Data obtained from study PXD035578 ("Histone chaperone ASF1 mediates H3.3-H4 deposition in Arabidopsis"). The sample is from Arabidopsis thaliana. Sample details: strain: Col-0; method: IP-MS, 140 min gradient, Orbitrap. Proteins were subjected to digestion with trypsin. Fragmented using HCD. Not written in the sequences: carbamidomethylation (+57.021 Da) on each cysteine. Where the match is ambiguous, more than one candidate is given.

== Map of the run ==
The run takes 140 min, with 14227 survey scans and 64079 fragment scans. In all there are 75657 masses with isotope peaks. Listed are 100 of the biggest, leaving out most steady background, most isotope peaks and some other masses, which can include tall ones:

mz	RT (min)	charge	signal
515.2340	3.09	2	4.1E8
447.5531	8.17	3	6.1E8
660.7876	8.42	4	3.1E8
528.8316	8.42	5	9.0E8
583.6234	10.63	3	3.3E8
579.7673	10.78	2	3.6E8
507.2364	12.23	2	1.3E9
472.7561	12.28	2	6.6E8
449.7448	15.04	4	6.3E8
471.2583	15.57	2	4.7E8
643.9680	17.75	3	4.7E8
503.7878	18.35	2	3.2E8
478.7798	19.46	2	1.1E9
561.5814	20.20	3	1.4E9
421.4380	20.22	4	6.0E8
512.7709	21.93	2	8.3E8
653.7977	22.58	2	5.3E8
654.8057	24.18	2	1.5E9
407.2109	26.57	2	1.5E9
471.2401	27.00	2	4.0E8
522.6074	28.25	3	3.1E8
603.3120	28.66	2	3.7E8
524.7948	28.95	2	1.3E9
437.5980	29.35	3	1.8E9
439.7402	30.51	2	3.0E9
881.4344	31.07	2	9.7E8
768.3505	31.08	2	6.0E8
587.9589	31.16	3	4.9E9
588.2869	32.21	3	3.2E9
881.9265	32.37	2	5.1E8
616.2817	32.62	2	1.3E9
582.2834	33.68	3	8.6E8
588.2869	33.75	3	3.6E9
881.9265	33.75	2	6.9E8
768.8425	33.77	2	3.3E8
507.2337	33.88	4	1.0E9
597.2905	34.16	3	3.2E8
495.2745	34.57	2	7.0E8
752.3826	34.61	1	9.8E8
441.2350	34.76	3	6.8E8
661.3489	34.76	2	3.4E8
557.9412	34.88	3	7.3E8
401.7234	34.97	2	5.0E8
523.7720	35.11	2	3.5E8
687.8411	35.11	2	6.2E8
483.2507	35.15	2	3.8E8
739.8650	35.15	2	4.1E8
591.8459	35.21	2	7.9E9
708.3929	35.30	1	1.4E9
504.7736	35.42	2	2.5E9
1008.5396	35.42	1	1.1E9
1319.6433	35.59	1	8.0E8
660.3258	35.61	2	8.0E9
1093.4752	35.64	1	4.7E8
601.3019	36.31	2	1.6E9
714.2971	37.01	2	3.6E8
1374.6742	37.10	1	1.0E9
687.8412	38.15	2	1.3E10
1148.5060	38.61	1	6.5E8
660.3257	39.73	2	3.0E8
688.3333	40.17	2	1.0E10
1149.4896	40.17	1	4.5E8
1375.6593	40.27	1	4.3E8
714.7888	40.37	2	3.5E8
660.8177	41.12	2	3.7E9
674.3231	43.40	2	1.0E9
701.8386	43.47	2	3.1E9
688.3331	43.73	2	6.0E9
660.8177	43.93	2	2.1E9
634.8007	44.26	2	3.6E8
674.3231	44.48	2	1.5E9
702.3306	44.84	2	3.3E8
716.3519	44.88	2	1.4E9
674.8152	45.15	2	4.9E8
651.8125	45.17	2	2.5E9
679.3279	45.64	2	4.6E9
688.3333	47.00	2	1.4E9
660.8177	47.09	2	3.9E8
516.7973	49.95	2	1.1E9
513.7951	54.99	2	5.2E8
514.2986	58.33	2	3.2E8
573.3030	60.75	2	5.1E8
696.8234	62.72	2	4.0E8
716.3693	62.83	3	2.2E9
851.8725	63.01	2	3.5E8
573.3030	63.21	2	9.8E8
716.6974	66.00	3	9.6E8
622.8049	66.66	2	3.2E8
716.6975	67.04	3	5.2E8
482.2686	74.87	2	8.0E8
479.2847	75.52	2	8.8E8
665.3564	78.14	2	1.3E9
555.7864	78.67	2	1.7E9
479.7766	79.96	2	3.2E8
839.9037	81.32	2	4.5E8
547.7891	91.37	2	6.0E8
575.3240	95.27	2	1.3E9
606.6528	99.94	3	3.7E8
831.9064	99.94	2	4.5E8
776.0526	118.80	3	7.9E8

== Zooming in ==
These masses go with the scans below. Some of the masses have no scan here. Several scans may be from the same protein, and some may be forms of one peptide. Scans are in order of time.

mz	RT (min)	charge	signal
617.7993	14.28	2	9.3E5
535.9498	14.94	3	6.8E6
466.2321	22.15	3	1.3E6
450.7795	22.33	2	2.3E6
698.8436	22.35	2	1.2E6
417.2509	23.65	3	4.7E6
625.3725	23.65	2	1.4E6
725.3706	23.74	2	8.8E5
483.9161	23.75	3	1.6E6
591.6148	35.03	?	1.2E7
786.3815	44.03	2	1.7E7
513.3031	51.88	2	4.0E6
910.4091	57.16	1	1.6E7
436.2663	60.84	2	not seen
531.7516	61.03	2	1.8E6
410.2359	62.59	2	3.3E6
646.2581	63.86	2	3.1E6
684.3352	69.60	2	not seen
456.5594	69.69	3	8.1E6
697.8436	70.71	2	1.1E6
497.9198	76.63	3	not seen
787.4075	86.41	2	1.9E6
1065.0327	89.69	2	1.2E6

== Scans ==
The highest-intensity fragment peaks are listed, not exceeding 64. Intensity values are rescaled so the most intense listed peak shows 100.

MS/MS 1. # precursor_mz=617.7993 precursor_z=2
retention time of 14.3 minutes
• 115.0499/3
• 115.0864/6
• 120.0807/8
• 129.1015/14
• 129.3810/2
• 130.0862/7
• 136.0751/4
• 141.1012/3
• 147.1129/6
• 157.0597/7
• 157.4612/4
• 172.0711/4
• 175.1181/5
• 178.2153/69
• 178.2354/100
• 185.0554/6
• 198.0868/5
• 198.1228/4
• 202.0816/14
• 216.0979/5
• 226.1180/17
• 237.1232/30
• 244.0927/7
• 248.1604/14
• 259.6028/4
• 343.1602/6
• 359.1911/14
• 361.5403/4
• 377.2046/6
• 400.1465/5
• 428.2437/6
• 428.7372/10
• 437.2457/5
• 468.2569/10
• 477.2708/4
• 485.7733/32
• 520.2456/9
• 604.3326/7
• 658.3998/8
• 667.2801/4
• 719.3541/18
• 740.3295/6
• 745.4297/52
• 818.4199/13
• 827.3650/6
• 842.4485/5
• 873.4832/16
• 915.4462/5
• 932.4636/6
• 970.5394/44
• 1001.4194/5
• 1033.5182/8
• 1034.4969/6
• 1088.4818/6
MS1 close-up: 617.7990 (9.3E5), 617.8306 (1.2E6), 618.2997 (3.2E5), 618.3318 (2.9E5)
Likeliest peptide: SNTNVDQVETK 99%
Peak labels: 147.1129: y1, 248.1604: y2, 377.2046: y3, 604.3326: y5, 719.3541: y6, 818.4199: y7, 932.4636: y8, 1033.5182: y9, 202.0816: b2, 1088.4818: b10, 129.1015: y1-H2O, 130.0862: y1-NH3, 359.1911: y3-H2O, 915.4462: y8-NH3, 185.0554: b2-NH3, 400.1465: b4-NH3
Probable co-eluting peptide: TYPQSAGNIRK (2+), giving 658.3998: y6, 745.4297: y7, 873.4832: y8, 970.5394: y9

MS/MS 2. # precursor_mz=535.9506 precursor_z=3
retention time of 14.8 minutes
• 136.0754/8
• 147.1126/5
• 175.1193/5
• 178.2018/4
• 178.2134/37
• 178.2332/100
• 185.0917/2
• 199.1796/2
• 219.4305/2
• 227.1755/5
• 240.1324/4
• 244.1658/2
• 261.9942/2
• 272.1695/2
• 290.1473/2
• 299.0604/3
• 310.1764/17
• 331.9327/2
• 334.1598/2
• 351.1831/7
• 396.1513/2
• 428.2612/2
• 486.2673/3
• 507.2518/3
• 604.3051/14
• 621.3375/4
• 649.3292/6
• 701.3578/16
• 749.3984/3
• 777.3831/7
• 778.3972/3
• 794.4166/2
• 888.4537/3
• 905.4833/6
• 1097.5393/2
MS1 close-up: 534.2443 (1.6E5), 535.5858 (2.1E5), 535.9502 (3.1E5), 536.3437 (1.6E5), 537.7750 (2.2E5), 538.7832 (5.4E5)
Likeliest peptide: RDLTYQKPPSSSAR 99%
Peak labels: 175.1193: y1, 507.2518: y5, 604.3051: y6, 701.3578: y7, 351.1831: y7++, 486.2673: b4, 649.3292: b5, 777.3831: b6, 905.4833: b7, 888.4537: b7-NH3, 621.3375: a5, 749.3984: a6, 136.0754: Imm-Y

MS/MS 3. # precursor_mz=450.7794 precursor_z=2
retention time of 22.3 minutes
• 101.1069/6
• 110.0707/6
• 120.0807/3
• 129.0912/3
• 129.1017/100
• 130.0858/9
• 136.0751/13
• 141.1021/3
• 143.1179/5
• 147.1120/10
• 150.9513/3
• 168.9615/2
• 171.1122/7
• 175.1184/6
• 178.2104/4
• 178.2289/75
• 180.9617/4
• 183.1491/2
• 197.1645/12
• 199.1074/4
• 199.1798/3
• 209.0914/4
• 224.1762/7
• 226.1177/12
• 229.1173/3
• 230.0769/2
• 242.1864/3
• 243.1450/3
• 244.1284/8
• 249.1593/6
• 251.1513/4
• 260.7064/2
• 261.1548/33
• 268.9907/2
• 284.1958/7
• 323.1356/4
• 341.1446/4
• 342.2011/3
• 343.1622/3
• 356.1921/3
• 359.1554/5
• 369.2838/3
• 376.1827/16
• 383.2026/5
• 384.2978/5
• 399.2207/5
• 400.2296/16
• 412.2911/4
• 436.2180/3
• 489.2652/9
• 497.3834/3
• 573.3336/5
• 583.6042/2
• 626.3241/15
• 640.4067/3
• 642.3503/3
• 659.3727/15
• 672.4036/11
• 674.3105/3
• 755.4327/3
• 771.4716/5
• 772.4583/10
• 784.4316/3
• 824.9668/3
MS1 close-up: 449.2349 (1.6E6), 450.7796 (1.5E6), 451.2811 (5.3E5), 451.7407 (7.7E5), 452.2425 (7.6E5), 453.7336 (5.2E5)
Likeliest peptide: KLGIIDNK 99%
Peak labels: 147.1120: y1, 261.1548: y2, 376.1827: y3, 489.2652: y4, 659.3727: y6, 772.4583: y7, 242.1864: b2, 412.2911: b4, 640.4067: b6, 129.1017: y1-H2O, 130.0858: y1-NH3, 243.1450: y2-H2O, 244.1284: y2-NH3, 359.1554: y3-NH3, 642.3503: y6-NH3, 755.4327: y7-NH3, 224.1762: b2-H2O, 101.1069: a1, 384.2978: a4, 284.1958: int. LGI, 342.2011: int. IID, 343.1622: int. IDN, 399.2207: int. GIID

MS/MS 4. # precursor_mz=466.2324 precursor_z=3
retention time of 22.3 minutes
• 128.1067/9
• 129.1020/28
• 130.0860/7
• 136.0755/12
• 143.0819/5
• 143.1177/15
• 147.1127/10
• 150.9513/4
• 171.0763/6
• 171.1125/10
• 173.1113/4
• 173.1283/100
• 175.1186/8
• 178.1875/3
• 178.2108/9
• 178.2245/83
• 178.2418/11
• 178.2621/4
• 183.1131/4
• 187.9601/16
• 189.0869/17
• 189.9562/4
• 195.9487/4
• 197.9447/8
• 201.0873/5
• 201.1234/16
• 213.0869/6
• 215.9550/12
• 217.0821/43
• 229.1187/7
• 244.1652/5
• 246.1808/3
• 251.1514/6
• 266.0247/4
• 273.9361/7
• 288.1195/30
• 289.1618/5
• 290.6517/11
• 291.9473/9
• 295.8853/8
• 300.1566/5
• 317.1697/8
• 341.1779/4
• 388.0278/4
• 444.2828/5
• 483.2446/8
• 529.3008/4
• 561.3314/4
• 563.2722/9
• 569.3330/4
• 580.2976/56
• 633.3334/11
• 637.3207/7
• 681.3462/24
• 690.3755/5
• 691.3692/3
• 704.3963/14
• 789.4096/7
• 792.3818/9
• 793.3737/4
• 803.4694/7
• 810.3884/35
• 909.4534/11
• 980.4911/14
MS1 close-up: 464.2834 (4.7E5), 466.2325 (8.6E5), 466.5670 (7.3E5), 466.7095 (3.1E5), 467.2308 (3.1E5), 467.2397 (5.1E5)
Likeliest peptide: SISEAVETPGHNR 99%
Peak labels: 175.1186: y1, 289.1618: y2, 483.2446: y4, 580.2976: y5, 290.6517: y5++, 681.3462: y6, 341.1779: y6++, 810.3884: y7, 909.4534: y8, 980.4911: y9, 201.1234: b2, 563.2722: y5-NH3, 792.3818: y7-H2O, 183.1131: b2-H2O, 173.1283: a2, 288.1195: int. SEA, 300.1566: int. EAV

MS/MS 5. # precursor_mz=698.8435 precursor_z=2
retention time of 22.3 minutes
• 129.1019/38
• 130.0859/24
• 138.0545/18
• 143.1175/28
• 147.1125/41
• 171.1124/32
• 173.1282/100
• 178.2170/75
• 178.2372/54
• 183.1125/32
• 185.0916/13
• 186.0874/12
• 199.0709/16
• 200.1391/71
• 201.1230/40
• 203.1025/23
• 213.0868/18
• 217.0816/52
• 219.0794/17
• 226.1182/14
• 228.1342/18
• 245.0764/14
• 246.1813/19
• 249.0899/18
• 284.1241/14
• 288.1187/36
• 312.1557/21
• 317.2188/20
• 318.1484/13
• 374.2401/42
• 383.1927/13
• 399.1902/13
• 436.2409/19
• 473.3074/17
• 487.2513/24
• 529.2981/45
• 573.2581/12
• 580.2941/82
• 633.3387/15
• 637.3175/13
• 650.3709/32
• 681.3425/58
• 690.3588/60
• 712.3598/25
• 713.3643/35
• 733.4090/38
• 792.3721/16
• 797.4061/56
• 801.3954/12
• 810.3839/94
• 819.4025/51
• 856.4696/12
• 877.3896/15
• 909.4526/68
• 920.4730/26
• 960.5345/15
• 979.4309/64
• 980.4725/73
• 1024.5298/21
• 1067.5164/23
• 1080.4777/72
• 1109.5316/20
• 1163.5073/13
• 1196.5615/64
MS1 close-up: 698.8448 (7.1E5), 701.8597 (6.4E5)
Same neutral mass as scan 4, at another charge and at about the same time. Recurring here: that scan's b2, y5, y6, y7 and y8.
Likeliest peptide: SISEAVETPGHNR 99%
Peak labels: 580.2941: y5, 681.3425: y6, 810.3839: y7, 909.4526: y8, 1109.5316: y10, 1196.5615: y11, 201.1230: b2, 792.3721: y7-H2O, 183.1125: b2-H2O, 399.1902: b4-H2O, 173.1282: a2, 288.1187: int. SEA

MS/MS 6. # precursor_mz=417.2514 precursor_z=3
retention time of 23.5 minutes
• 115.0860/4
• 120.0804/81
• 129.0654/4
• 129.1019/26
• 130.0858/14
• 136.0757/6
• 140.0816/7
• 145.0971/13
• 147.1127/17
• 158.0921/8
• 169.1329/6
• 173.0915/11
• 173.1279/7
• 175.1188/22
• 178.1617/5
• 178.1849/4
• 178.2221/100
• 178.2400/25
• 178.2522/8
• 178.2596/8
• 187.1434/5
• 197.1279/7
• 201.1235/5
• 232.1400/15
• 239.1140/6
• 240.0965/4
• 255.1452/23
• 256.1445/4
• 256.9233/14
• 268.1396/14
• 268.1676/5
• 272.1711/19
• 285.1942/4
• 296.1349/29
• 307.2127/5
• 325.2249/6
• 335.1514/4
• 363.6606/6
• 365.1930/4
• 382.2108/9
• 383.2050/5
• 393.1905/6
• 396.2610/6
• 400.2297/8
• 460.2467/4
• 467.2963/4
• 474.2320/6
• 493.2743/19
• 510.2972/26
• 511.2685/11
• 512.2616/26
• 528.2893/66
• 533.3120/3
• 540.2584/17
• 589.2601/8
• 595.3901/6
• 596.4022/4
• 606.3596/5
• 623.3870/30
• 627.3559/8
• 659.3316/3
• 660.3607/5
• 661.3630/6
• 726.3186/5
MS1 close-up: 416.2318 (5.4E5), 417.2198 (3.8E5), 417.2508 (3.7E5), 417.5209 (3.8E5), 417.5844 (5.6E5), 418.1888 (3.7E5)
Likeliest peptide: KPVANLVQQPR 99%
Peak labels: 175.1188: y1, 272.1711: y2, 400.2297: y3, 528.2893: y4, 627.3559: y5, 325.2249: b3, 396.2610: b4, 623.3870: b6, 158.0921: y1-NH3, 255.1452: y2-NH3, 383.2050: y3-NH3, 307.2127: b3-H2O, 493.2743: b5-NH3, 606.3596: b6-NH3, 595.3901: a6, 268.1676: int. PVA, 382.2108: int. PVAN

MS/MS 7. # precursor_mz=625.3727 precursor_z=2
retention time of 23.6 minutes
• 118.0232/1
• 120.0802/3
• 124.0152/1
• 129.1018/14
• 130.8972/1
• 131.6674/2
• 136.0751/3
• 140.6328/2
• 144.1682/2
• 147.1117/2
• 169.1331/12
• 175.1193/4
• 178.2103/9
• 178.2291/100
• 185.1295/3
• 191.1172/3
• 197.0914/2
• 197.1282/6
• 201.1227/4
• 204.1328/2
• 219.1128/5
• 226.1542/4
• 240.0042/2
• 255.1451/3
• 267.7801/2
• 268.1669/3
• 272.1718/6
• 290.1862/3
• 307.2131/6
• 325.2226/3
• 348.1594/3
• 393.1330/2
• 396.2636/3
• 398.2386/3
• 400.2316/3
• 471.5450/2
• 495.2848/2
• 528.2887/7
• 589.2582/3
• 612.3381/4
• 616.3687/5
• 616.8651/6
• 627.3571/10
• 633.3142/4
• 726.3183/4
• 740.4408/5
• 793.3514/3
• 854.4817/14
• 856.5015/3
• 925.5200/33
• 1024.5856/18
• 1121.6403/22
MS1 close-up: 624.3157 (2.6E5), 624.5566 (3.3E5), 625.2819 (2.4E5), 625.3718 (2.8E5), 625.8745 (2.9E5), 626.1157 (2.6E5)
Same neutral mass as scan 6, in a different charge state and at about the same time. Recurring here: that scan's b3, b4, y1, y2, y3, y4 and y5.
Likeliest peptide: KPVANLVQQPR 99%
Peak labels: 175.1193: y1, 272.1718: y2, 400.2316: y3, 528.2887: y4, 627.3571: y5, 740.4408: y6, 854.4817: y7, 925.5200: y8, 1024.5856: y9, 1121.6403: y10, 226.1542: b2, 325.2226: b3, 396.2636: b4, 255.1451: y2-NH3, 307.2131: b3-H2O, 616.3687: prec-H2O++, 616.8651: prec-NH3++, 169.1331: int. PV-CO, 197.1282: int. PV, 268.1669: int. PVA, 398.2386: int. VANL

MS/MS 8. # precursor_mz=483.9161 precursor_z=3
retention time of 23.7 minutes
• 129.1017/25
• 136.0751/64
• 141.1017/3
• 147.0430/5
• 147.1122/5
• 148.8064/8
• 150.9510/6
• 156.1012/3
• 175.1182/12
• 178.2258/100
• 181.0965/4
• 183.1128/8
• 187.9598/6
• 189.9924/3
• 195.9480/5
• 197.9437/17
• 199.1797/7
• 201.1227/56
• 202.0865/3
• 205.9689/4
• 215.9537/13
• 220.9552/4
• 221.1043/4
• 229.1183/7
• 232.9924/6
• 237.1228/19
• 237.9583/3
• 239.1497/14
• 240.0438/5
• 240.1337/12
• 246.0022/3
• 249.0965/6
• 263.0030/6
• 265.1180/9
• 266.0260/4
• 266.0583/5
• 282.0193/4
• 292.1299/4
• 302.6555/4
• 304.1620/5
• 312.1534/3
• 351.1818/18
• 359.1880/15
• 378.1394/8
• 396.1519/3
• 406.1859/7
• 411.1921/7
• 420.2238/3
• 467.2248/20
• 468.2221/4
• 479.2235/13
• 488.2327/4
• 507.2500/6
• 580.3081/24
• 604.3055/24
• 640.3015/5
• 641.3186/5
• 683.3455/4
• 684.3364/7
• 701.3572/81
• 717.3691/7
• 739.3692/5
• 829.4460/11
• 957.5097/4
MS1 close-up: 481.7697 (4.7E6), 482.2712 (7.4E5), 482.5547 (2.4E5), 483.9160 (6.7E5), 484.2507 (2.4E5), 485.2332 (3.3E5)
Compared with scan 2, the neutral mass is about 156.10 Da lighter. Shared peaks include that scan's y1, y5, y6, y7 and y7++.
Likeliest peptide: DLTYQKPPSSSAR 99%
Peak labels: 175.1182: y1, 420.2238: y4, 507.2500: y5, 604.3055: y6, 302.6555: y6++, 701.3572: y7, 351.1818: y7++, 829.4460: y8, 957.5097: y9, 229.1183: b2, 683.3455: y7-H2O, 684.3364: y7-NH3, 312.1534: b3-H2O, 201.1227: a2, 136.0751: Imm-Y

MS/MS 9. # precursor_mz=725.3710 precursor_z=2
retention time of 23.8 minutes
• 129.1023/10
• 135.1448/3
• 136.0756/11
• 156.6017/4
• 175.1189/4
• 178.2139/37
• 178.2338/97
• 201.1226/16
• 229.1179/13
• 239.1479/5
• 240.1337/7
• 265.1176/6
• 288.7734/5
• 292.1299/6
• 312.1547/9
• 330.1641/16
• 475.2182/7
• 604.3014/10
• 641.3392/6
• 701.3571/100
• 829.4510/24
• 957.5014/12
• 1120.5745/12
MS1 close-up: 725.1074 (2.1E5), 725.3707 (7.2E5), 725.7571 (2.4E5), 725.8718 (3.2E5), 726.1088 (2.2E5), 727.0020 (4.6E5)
The same neutral mass as scan 8, at another charge and at about the same time. The peaks in common include scan 8's b2, y1, y6, y7, y8 and y9.
Likeliest peptide: DLTYQKPPSSSAR 99%
Peak labels: 175.1189: y1, 604.3014: y6, 701.3571: y7, 829.4510: y8, 957.5014: y9, 1120.5745: y10, 229.1179: b2, 330.1641: b3, 312.1547: b3-H2O, 475.2182: b4-H2O, 201.1226: a2, 265.1176: int. TY, 292.1299: int. YQ, 136.0756: Imm-Y

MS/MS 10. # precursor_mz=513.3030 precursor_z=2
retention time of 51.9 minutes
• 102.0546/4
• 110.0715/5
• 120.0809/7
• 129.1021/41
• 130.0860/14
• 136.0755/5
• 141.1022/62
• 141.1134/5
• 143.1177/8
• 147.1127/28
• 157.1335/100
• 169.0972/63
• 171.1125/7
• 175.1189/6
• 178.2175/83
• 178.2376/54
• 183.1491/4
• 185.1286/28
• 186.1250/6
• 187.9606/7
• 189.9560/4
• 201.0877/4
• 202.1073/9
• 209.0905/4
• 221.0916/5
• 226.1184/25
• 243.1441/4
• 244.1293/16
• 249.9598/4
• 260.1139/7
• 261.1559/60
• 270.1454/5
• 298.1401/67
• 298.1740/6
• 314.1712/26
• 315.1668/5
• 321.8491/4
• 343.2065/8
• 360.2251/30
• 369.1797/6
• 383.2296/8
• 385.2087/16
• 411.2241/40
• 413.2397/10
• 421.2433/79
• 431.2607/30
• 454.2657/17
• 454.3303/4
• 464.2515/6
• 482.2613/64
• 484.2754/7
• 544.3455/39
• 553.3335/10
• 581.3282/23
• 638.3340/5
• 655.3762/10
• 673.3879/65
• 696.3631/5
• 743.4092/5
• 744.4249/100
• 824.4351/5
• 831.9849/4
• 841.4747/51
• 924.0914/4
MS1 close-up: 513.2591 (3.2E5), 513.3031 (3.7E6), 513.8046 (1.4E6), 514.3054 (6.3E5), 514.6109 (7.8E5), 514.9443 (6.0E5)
Likeliest peptide: ALPAELAVNK 99%
Peak labels: 147.1127: y1, 261.1559: y2, 360.2251: y3, 431.2607: y4, 544.3455: y5, 673.3879: y6, 744.4249: y7, 841.4747: y8, 421.2433: y8++, 185.1286: b2, 482.2613: b5, 129.1021: y1-H2O, 130.0860: y1-NH3, 243.1441: y2-H2O, 244.1293: y2-NH3, 655.3762: y6-H2O, 464.2515: b5-H2O, 157.1335: a2, 454.2657: a5, 141.1022: int. PA-CO, 143.1177: int. AV-CO, 169.0972: int. PA, 171.1125: int. AV, 201.0877: int. AE, 298.1401: int. PAE, 314.1712: int. AEL, 385.2087: int. AELA, 411.2241: int. LPAE, 413.2397: int. ELAV, 581.3282: int. PAELAV, 102.0546: Imm-E

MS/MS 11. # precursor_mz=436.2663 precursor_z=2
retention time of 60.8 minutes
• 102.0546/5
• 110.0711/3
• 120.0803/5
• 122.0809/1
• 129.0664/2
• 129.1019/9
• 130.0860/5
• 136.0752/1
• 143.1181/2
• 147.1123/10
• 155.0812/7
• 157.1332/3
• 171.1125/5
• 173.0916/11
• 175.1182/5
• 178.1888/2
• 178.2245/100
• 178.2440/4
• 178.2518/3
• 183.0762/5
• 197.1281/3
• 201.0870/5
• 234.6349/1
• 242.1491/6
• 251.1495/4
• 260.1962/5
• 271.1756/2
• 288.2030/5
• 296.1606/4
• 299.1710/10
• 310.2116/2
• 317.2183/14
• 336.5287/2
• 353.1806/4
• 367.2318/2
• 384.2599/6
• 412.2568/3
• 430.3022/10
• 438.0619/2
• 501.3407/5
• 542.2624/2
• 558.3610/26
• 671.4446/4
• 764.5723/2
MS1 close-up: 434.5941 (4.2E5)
Likeliest peptide: EALGALGLK 99%
Peak labels: 147.1123: y1, 260.1962: y2, 317.2183: y3, 430.3022: y4, 501.3407: y5, 558.3610: y6, 671.4446: y7, 201.0870: b2, 129.1019: y1-H2O, 130.0860: y1-NH3, 183.0762: b2-H2O, 296.1606: b3-H2O, 353.1806: b4-H2O, 102.0546: a1, 173.0916: a2, 242.1491: int. ALG, 299.1710: int. GALG

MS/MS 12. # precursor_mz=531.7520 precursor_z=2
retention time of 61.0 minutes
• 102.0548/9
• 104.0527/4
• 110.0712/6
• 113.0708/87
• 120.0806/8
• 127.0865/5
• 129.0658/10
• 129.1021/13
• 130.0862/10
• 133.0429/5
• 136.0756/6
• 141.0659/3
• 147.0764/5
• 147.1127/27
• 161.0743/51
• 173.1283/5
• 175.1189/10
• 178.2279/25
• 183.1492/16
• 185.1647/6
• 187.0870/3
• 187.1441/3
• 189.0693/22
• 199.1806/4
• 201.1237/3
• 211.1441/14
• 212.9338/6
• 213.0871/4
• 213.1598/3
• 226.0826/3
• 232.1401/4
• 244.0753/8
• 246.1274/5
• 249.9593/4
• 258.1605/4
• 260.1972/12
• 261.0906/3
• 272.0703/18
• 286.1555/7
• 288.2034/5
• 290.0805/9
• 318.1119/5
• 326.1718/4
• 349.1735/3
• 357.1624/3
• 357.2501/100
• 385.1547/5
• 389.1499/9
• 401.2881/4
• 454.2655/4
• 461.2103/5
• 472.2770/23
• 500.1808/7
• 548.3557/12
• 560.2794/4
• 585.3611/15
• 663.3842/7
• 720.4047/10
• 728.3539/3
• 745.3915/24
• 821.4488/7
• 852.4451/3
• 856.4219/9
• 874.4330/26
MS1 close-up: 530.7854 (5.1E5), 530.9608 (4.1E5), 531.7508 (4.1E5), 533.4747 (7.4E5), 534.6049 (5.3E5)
Likeliest peptide: GMECIDPLK 99%
Peak labels: 147.1127: y1, 260.1972: y2, 357.2501: y3, 472.2770: y4, 585.3611: y5, 745.3915: y6, 874.4330: y7, 189.0693: b2, 318.1119: b3, 129.1021: y1-H2O, 130.0862: y1-NH3, 454.2655: y4-H2O, 856.4219: y7-H2O, 161.0743: a2, 183.1492: int. PL-CO, 211.1441: int. PL, 213.0871: int. DP, 261.0906: int. ME, 272.0703: int. EC-H2O, 290.0805: int. EC, 326.1718: int. IDP, 389.1499: int. CID, 102.0548: Imm-E, 104.0527: Imm-M, 133.0429: Imm-C(cam)

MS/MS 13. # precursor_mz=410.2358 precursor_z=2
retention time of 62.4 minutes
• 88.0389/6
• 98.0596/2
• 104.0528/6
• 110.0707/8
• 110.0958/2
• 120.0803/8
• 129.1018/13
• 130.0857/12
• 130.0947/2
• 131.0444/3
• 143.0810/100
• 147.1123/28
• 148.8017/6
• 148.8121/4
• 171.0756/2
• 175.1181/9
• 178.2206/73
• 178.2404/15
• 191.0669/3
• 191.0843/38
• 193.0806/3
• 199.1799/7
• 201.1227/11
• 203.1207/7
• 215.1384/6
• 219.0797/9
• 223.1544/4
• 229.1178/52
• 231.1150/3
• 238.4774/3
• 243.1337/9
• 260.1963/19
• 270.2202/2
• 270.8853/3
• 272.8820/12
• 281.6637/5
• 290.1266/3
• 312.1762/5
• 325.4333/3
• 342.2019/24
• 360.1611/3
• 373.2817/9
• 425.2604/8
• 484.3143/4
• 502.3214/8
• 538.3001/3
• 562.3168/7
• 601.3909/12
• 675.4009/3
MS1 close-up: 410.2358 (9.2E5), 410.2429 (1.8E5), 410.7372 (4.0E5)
Likeliest peptide: SMVELLK 99%
Peak labels: 147.1123: y1, 260.1963: y2, 373.2817: y3, 502.3214: y4, 601.3909: y5, 219.0797: b2, 129.1018: y1-H2O, 130.0857: y1-NH3, 484.3143: y4-H2O, 191.0843: a2, 342.2019: int. VEL, 360.1611: int. MVE, 104.0528: Imm-M

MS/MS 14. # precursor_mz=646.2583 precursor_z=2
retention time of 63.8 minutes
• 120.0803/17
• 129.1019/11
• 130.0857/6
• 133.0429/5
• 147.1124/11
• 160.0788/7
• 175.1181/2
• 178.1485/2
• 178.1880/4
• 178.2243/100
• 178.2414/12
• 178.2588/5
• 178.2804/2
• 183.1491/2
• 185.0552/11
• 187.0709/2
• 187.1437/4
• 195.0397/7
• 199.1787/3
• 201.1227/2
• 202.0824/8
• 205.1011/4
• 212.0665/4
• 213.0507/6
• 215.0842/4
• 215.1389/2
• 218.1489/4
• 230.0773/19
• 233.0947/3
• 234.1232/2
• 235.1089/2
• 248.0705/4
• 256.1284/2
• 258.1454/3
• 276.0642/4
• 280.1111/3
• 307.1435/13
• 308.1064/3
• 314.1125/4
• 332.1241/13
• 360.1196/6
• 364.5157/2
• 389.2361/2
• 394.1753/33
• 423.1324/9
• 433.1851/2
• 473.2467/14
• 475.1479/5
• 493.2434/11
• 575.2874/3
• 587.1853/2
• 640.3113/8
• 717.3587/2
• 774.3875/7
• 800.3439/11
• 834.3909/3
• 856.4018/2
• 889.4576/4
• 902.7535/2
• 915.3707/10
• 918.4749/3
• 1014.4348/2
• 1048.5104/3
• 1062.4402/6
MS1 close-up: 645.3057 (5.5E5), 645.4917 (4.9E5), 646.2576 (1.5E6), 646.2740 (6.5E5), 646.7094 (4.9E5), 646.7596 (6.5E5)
Likeliest peptide: DNFDCFVSCK 99%
Peak labels: 147.1124: y1, 307.1435: y2, 394.1753: y3, 493.2434: y4, 640.3113: y5, 800.3439: y6, 915.3707: y7, 1062.4402: y8, 230.0773: b2, 129.1019: y1-H2O, 130.0857: y1-NH3, 212.0665: b2-H2O, 213.0507: b2-NH3, 360.1196: b3-NH3, 475.1479: b4-NH3, 202.0824: a2, 423.1324: int. FDC, 120.0803: Imm-F, 133.0429: Imm-C(cam)

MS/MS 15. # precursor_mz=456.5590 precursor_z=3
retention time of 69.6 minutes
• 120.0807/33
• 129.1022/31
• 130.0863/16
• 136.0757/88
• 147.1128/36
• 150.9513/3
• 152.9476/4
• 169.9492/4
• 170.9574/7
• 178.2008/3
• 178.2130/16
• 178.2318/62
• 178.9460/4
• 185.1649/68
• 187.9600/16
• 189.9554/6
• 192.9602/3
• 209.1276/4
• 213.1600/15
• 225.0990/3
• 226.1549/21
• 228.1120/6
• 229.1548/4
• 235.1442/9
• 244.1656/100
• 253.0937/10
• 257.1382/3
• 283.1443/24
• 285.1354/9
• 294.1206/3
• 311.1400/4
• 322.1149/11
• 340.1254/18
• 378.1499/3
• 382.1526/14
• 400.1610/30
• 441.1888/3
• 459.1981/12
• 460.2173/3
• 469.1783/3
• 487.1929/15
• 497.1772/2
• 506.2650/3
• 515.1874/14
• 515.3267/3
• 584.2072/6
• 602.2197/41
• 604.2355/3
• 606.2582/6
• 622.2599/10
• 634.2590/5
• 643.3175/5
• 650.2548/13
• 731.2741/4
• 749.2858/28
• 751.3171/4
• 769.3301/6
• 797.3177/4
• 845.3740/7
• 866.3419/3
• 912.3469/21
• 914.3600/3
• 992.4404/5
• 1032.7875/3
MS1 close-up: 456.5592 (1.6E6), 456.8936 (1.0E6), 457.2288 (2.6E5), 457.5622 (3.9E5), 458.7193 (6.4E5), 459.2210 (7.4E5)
Likeliest peptide: LVYFSDHFDPK 99%
Peak labels: 147.1128: y1, 244.1656: y2, 506.2650: y4, 643.3175: y5, 845.3740: y7, 992.4404: y8, 213.1600: b2, 129.1022: y1-H2O, 130.0863: y1-NH3, 226.1549: y2-H2O, 185.1649: a2, 225.0990: int. DH-CO, 253.0937: int. DH, 257.1382: int. HF-CO, 283.1443: int. YF-CO, 285.1354: int. HF, 311.1400: int. YF, 322.1149: int. SDH-H2O, 340.1254: int. SDH, 400.1610: int. DHF, 487.1929: int. FSDH, 515.1874: int. DHFD, 120.0807: Imm-F, 136.0757: Imm-Y

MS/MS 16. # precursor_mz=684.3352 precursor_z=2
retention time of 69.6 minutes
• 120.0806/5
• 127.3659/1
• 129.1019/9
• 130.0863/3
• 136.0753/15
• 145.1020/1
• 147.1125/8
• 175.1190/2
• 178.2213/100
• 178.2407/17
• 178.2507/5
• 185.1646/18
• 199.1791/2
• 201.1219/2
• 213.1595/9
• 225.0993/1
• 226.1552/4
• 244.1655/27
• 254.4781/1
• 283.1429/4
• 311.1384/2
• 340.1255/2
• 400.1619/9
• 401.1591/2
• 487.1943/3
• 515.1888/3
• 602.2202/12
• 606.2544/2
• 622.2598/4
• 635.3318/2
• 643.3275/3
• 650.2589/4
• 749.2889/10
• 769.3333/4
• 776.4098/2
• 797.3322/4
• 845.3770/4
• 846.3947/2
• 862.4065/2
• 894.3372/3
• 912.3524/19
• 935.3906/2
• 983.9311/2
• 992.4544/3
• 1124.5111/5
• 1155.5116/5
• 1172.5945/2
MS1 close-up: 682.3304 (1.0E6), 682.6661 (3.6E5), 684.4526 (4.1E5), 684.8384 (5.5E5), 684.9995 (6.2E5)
Same neutral mass as scan 15, at another charge and at about the same time. The peaks in common include that scan's b2, y1, y2, y5, y7 and y8.
Likeliest peptide: LVYFSDHFDPK 99%
Peak labels: 147.1125: y1, 244.1655: y2, 643.3275: y5, 845.3770: y7, 992.4544: y8, 1155.5116: y9, 213.1595: b2, 862.4065: b7, 1124.5111: b9, 129.1019: y1-H2O, 130.0863: y1-NH3, 226.1552: y2-H2O, 185.1646: a2, 340.1255: int. SDH, 400.1619: int. DHF, 487.1943: int. FSDH, 515.1888: int. DHFD, 120.0806: Imm-F, 136.0753: Imm-Y

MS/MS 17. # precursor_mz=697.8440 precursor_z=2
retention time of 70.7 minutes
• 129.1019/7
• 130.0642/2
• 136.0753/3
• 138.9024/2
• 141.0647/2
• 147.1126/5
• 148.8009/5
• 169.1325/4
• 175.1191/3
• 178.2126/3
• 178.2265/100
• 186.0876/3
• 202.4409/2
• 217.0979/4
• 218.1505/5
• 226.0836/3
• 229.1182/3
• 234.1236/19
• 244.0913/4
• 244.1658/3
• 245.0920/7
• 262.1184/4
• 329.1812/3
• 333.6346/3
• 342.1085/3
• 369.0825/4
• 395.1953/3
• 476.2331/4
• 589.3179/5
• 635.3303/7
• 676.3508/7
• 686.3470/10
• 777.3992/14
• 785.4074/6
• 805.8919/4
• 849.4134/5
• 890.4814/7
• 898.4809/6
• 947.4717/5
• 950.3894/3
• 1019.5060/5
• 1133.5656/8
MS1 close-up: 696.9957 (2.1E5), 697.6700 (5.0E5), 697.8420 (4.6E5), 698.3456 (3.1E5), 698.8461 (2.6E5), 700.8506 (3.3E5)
Likeliest peptide: NFNEITSIEEAK 99%
Peak labels: 147.1126: y1, 218.1505: y2, 476.2331: y4, 589.3179: y5, 676.3508: y6, 777.3992: y7, 890.4814: y8, 1133.5656: y10, 262.1184: b2, 129.1019: y1-H2O, 329.1812: y3-H2O, 245.0920: b2-NH3, 234.1236: a2

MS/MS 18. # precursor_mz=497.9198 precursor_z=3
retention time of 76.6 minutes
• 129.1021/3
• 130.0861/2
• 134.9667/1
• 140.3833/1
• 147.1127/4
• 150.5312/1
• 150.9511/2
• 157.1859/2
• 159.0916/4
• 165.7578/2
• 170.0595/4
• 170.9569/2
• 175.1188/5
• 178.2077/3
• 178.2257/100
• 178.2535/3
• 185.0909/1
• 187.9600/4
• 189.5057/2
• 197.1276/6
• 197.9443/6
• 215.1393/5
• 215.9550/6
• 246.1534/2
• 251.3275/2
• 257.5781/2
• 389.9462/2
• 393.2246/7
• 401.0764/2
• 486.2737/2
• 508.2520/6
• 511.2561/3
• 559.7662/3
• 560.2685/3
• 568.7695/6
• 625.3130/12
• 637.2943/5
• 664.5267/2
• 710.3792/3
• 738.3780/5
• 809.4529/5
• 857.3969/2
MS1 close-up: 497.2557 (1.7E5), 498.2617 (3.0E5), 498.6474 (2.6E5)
Likeliest peptide: ELLDREVEDFAR 99%
Peak labels: 175.1188: y1, 246.1534: y2, 393.2246: y3, 508.2520: y4, 637.2943: y5, 511.2561: y8++, 568.7695: y9++, 625.3130: y10++, 559.7662: y9-H2O++, 738.3780: b6-H2O, 215.1393: a2, 560.2685: y9-H2O++ isotope

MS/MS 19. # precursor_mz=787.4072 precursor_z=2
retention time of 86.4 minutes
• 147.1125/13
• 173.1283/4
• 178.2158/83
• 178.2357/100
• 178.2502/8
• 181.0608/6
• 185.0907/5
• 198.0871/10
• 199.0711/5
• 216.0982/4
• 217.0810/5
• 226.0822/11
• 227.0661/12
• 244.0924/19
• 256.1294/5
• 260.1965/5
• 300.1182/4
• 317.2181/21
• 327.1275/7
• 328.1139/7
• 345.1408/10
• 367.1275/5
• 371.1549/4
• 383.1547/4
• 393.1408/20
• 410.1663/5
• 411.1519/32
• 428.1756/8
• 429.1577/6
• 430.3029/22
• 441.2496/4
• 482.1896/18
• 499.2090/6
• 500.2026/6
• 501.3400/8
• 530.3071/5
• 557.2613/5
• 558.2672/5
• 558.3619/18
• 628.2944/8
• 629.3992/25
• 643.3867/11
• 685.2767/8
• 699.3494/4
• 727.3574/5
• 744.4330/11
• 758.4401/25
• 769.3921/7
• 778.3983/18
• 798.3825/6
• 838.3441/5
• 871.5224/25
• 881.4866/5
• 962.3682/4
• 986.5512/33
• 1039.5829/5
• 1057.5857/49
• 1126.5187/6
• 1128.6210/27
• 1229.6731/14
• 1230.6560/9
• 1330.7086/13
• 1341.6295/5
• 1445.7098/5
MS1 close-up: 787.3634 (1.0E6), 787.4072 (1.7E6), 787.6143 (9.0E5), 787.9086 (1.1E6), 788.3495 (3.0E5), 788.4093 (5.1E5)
Likeliest peptide: QDTTAADLEAGALGLK 99%
Peak labels: 147.1125: y1, 260.1965: y2, 317.2181: y3, 430.3029: y4, 501.3400: y5, 558.3619: y6, 629.3992: y7, 758.4401: y8, 871.5224: y9, 986.5512: y10, 1057.5857: y11, 1128.6210: y12, 1229.6731: y13, 1330.7086: y14, 244.0924: b2, 345.1408: b3, 1039.5829: y11-H2O, 226.0822: b2-H2O, 227.0661: b2-NH3, 327.1275: b3-H2O, 328.1139: b3-NH3, 428.1756: b4-H2O, 429.1577: b4-NH3, 499.2090: b5-H2O, 500.2026: b5-NH3, 685.2767: b7-H2O, 216.0982: a2, 778.3983: prec-H2O++, 199.0711: int. DT-H2O, 217.0810: int. DT

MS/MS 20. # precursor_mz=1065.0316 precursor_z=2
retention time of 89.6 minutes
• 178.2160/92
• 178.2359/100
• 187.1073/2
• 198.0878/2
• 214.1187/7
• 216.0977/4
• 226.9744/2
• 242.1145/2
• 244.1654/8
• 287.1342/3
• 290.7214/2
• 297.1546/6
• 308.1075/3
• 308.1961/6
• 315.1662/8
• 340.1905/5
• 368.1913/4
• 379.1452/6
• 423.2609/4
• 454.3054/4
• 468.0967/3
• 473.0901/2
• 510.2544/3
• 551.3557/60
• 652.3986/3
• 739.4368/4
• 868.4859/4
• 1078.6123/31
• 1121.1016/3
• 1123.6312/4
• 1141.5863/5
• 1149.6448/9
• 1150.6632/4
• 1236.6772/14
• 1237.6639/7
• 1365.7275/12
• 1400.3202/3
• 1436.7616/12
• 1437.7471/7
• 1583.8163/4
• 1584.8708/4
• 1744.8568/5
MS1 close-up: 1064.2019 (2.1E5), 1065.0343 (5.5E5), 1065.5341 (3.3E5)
Likeliest peptide: VNTACFAESAPLESTPPLPK 99%
Peak labels: 244.1654: y2, 454.3054: y4, 551.3557: y5, 652.3986: y6, 739.4368: y7, 868.4859: y8, 1078.6123: y10, 1149.6448: y11, 1236.6772: y12, 1365.7275: y13, 1436.7616: y14, 1583.8163: y15, 214.1187: b2, 315.1662: b3, 297.1546: b3-H2O, 368.1913: b4-H2O, 287.1342: int. NTA, 308.1961: int. PPL, 379.1452: int. ACF

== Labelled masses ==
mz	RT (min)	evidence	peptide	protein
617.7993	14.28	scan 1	SNTNVDQVETK	Leucine-rich repeat (LRR) family protein (A0A5S9Y680)
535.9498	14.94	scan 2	RDLTYQKPPSSSAR	SEC5A
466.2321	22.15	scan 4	SISEAVETPGHNR	SEC5A
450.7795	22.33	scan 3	KLGIIDNK	SEC5A (or a close relative)
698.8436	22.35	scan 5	SISEAVETPGHNR	SEC5A
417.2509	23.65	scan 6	KPVANLVQQPR	SEC5A
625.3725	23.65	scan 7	KPVANLVQQPR	SEC5A
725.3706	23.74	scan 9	DLTYQKPPSSSAR	SEC5A
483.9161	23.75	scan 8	DLTYQKPPSSSAR	SEC5A
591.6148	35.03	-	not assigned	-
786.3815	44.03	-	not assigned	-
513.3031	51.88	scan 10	ALPAELAVNK	Leucine-rich repeat (LRR) family protein (A0A5S9Y680)
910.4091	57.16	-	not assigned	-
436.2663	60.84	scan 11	EALGALGLK	ATO
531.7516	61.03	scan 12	GMECIDPLK	SEC5A (or a close relative)
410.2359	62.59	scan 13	SMVELLK	CAC3
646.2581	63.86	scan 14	DNFDCFVSCK	SEC5A (or a close relative)
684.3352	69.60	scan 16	LVYFSDHFDPK	SEC5A
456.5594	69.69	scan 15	LVYFSDHFDPK	SEC5A
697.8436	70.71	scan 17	NFNEITSIEEAK	ATO
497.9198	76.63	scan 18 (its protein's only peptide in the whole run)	ELLDREVEDFAR	ASK21 (rests on one peptide)
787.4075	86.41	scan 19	QDTTAADLEAGALGLK	SEC5A
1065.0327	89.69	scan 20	VNTACFAESAPLESTPPLPK	SEC5A

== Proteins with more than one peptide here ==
- Scans 1 and 10: 2 peptides of Leucine-rich repeat (LRR) family protein (At5g22320, A0A5S9Y680). These scans cover residues 189-198 and 327-337 of its 452 residues.
- Scans 2, 3, 4, 5, 6, 7, 8, 9, 12, 14, 15, 16, 19 and 20: 10 peptides of Exocyst complex component SEC5A (SEC5A, Q8S3U9). These scans cover residues 24-48, 184-199, 225-235, 243-258, 274-283, 982-994 and 1037-1056 of its 1090 residues. 3 of the peptides could also come from a close relative.
- Scans 11 and 17: 2 peptides of Splicing factor SF3a60 homolog (ATO, Q9FG01). These scans cover residues 261-269 and 448-459 of its 504 residues.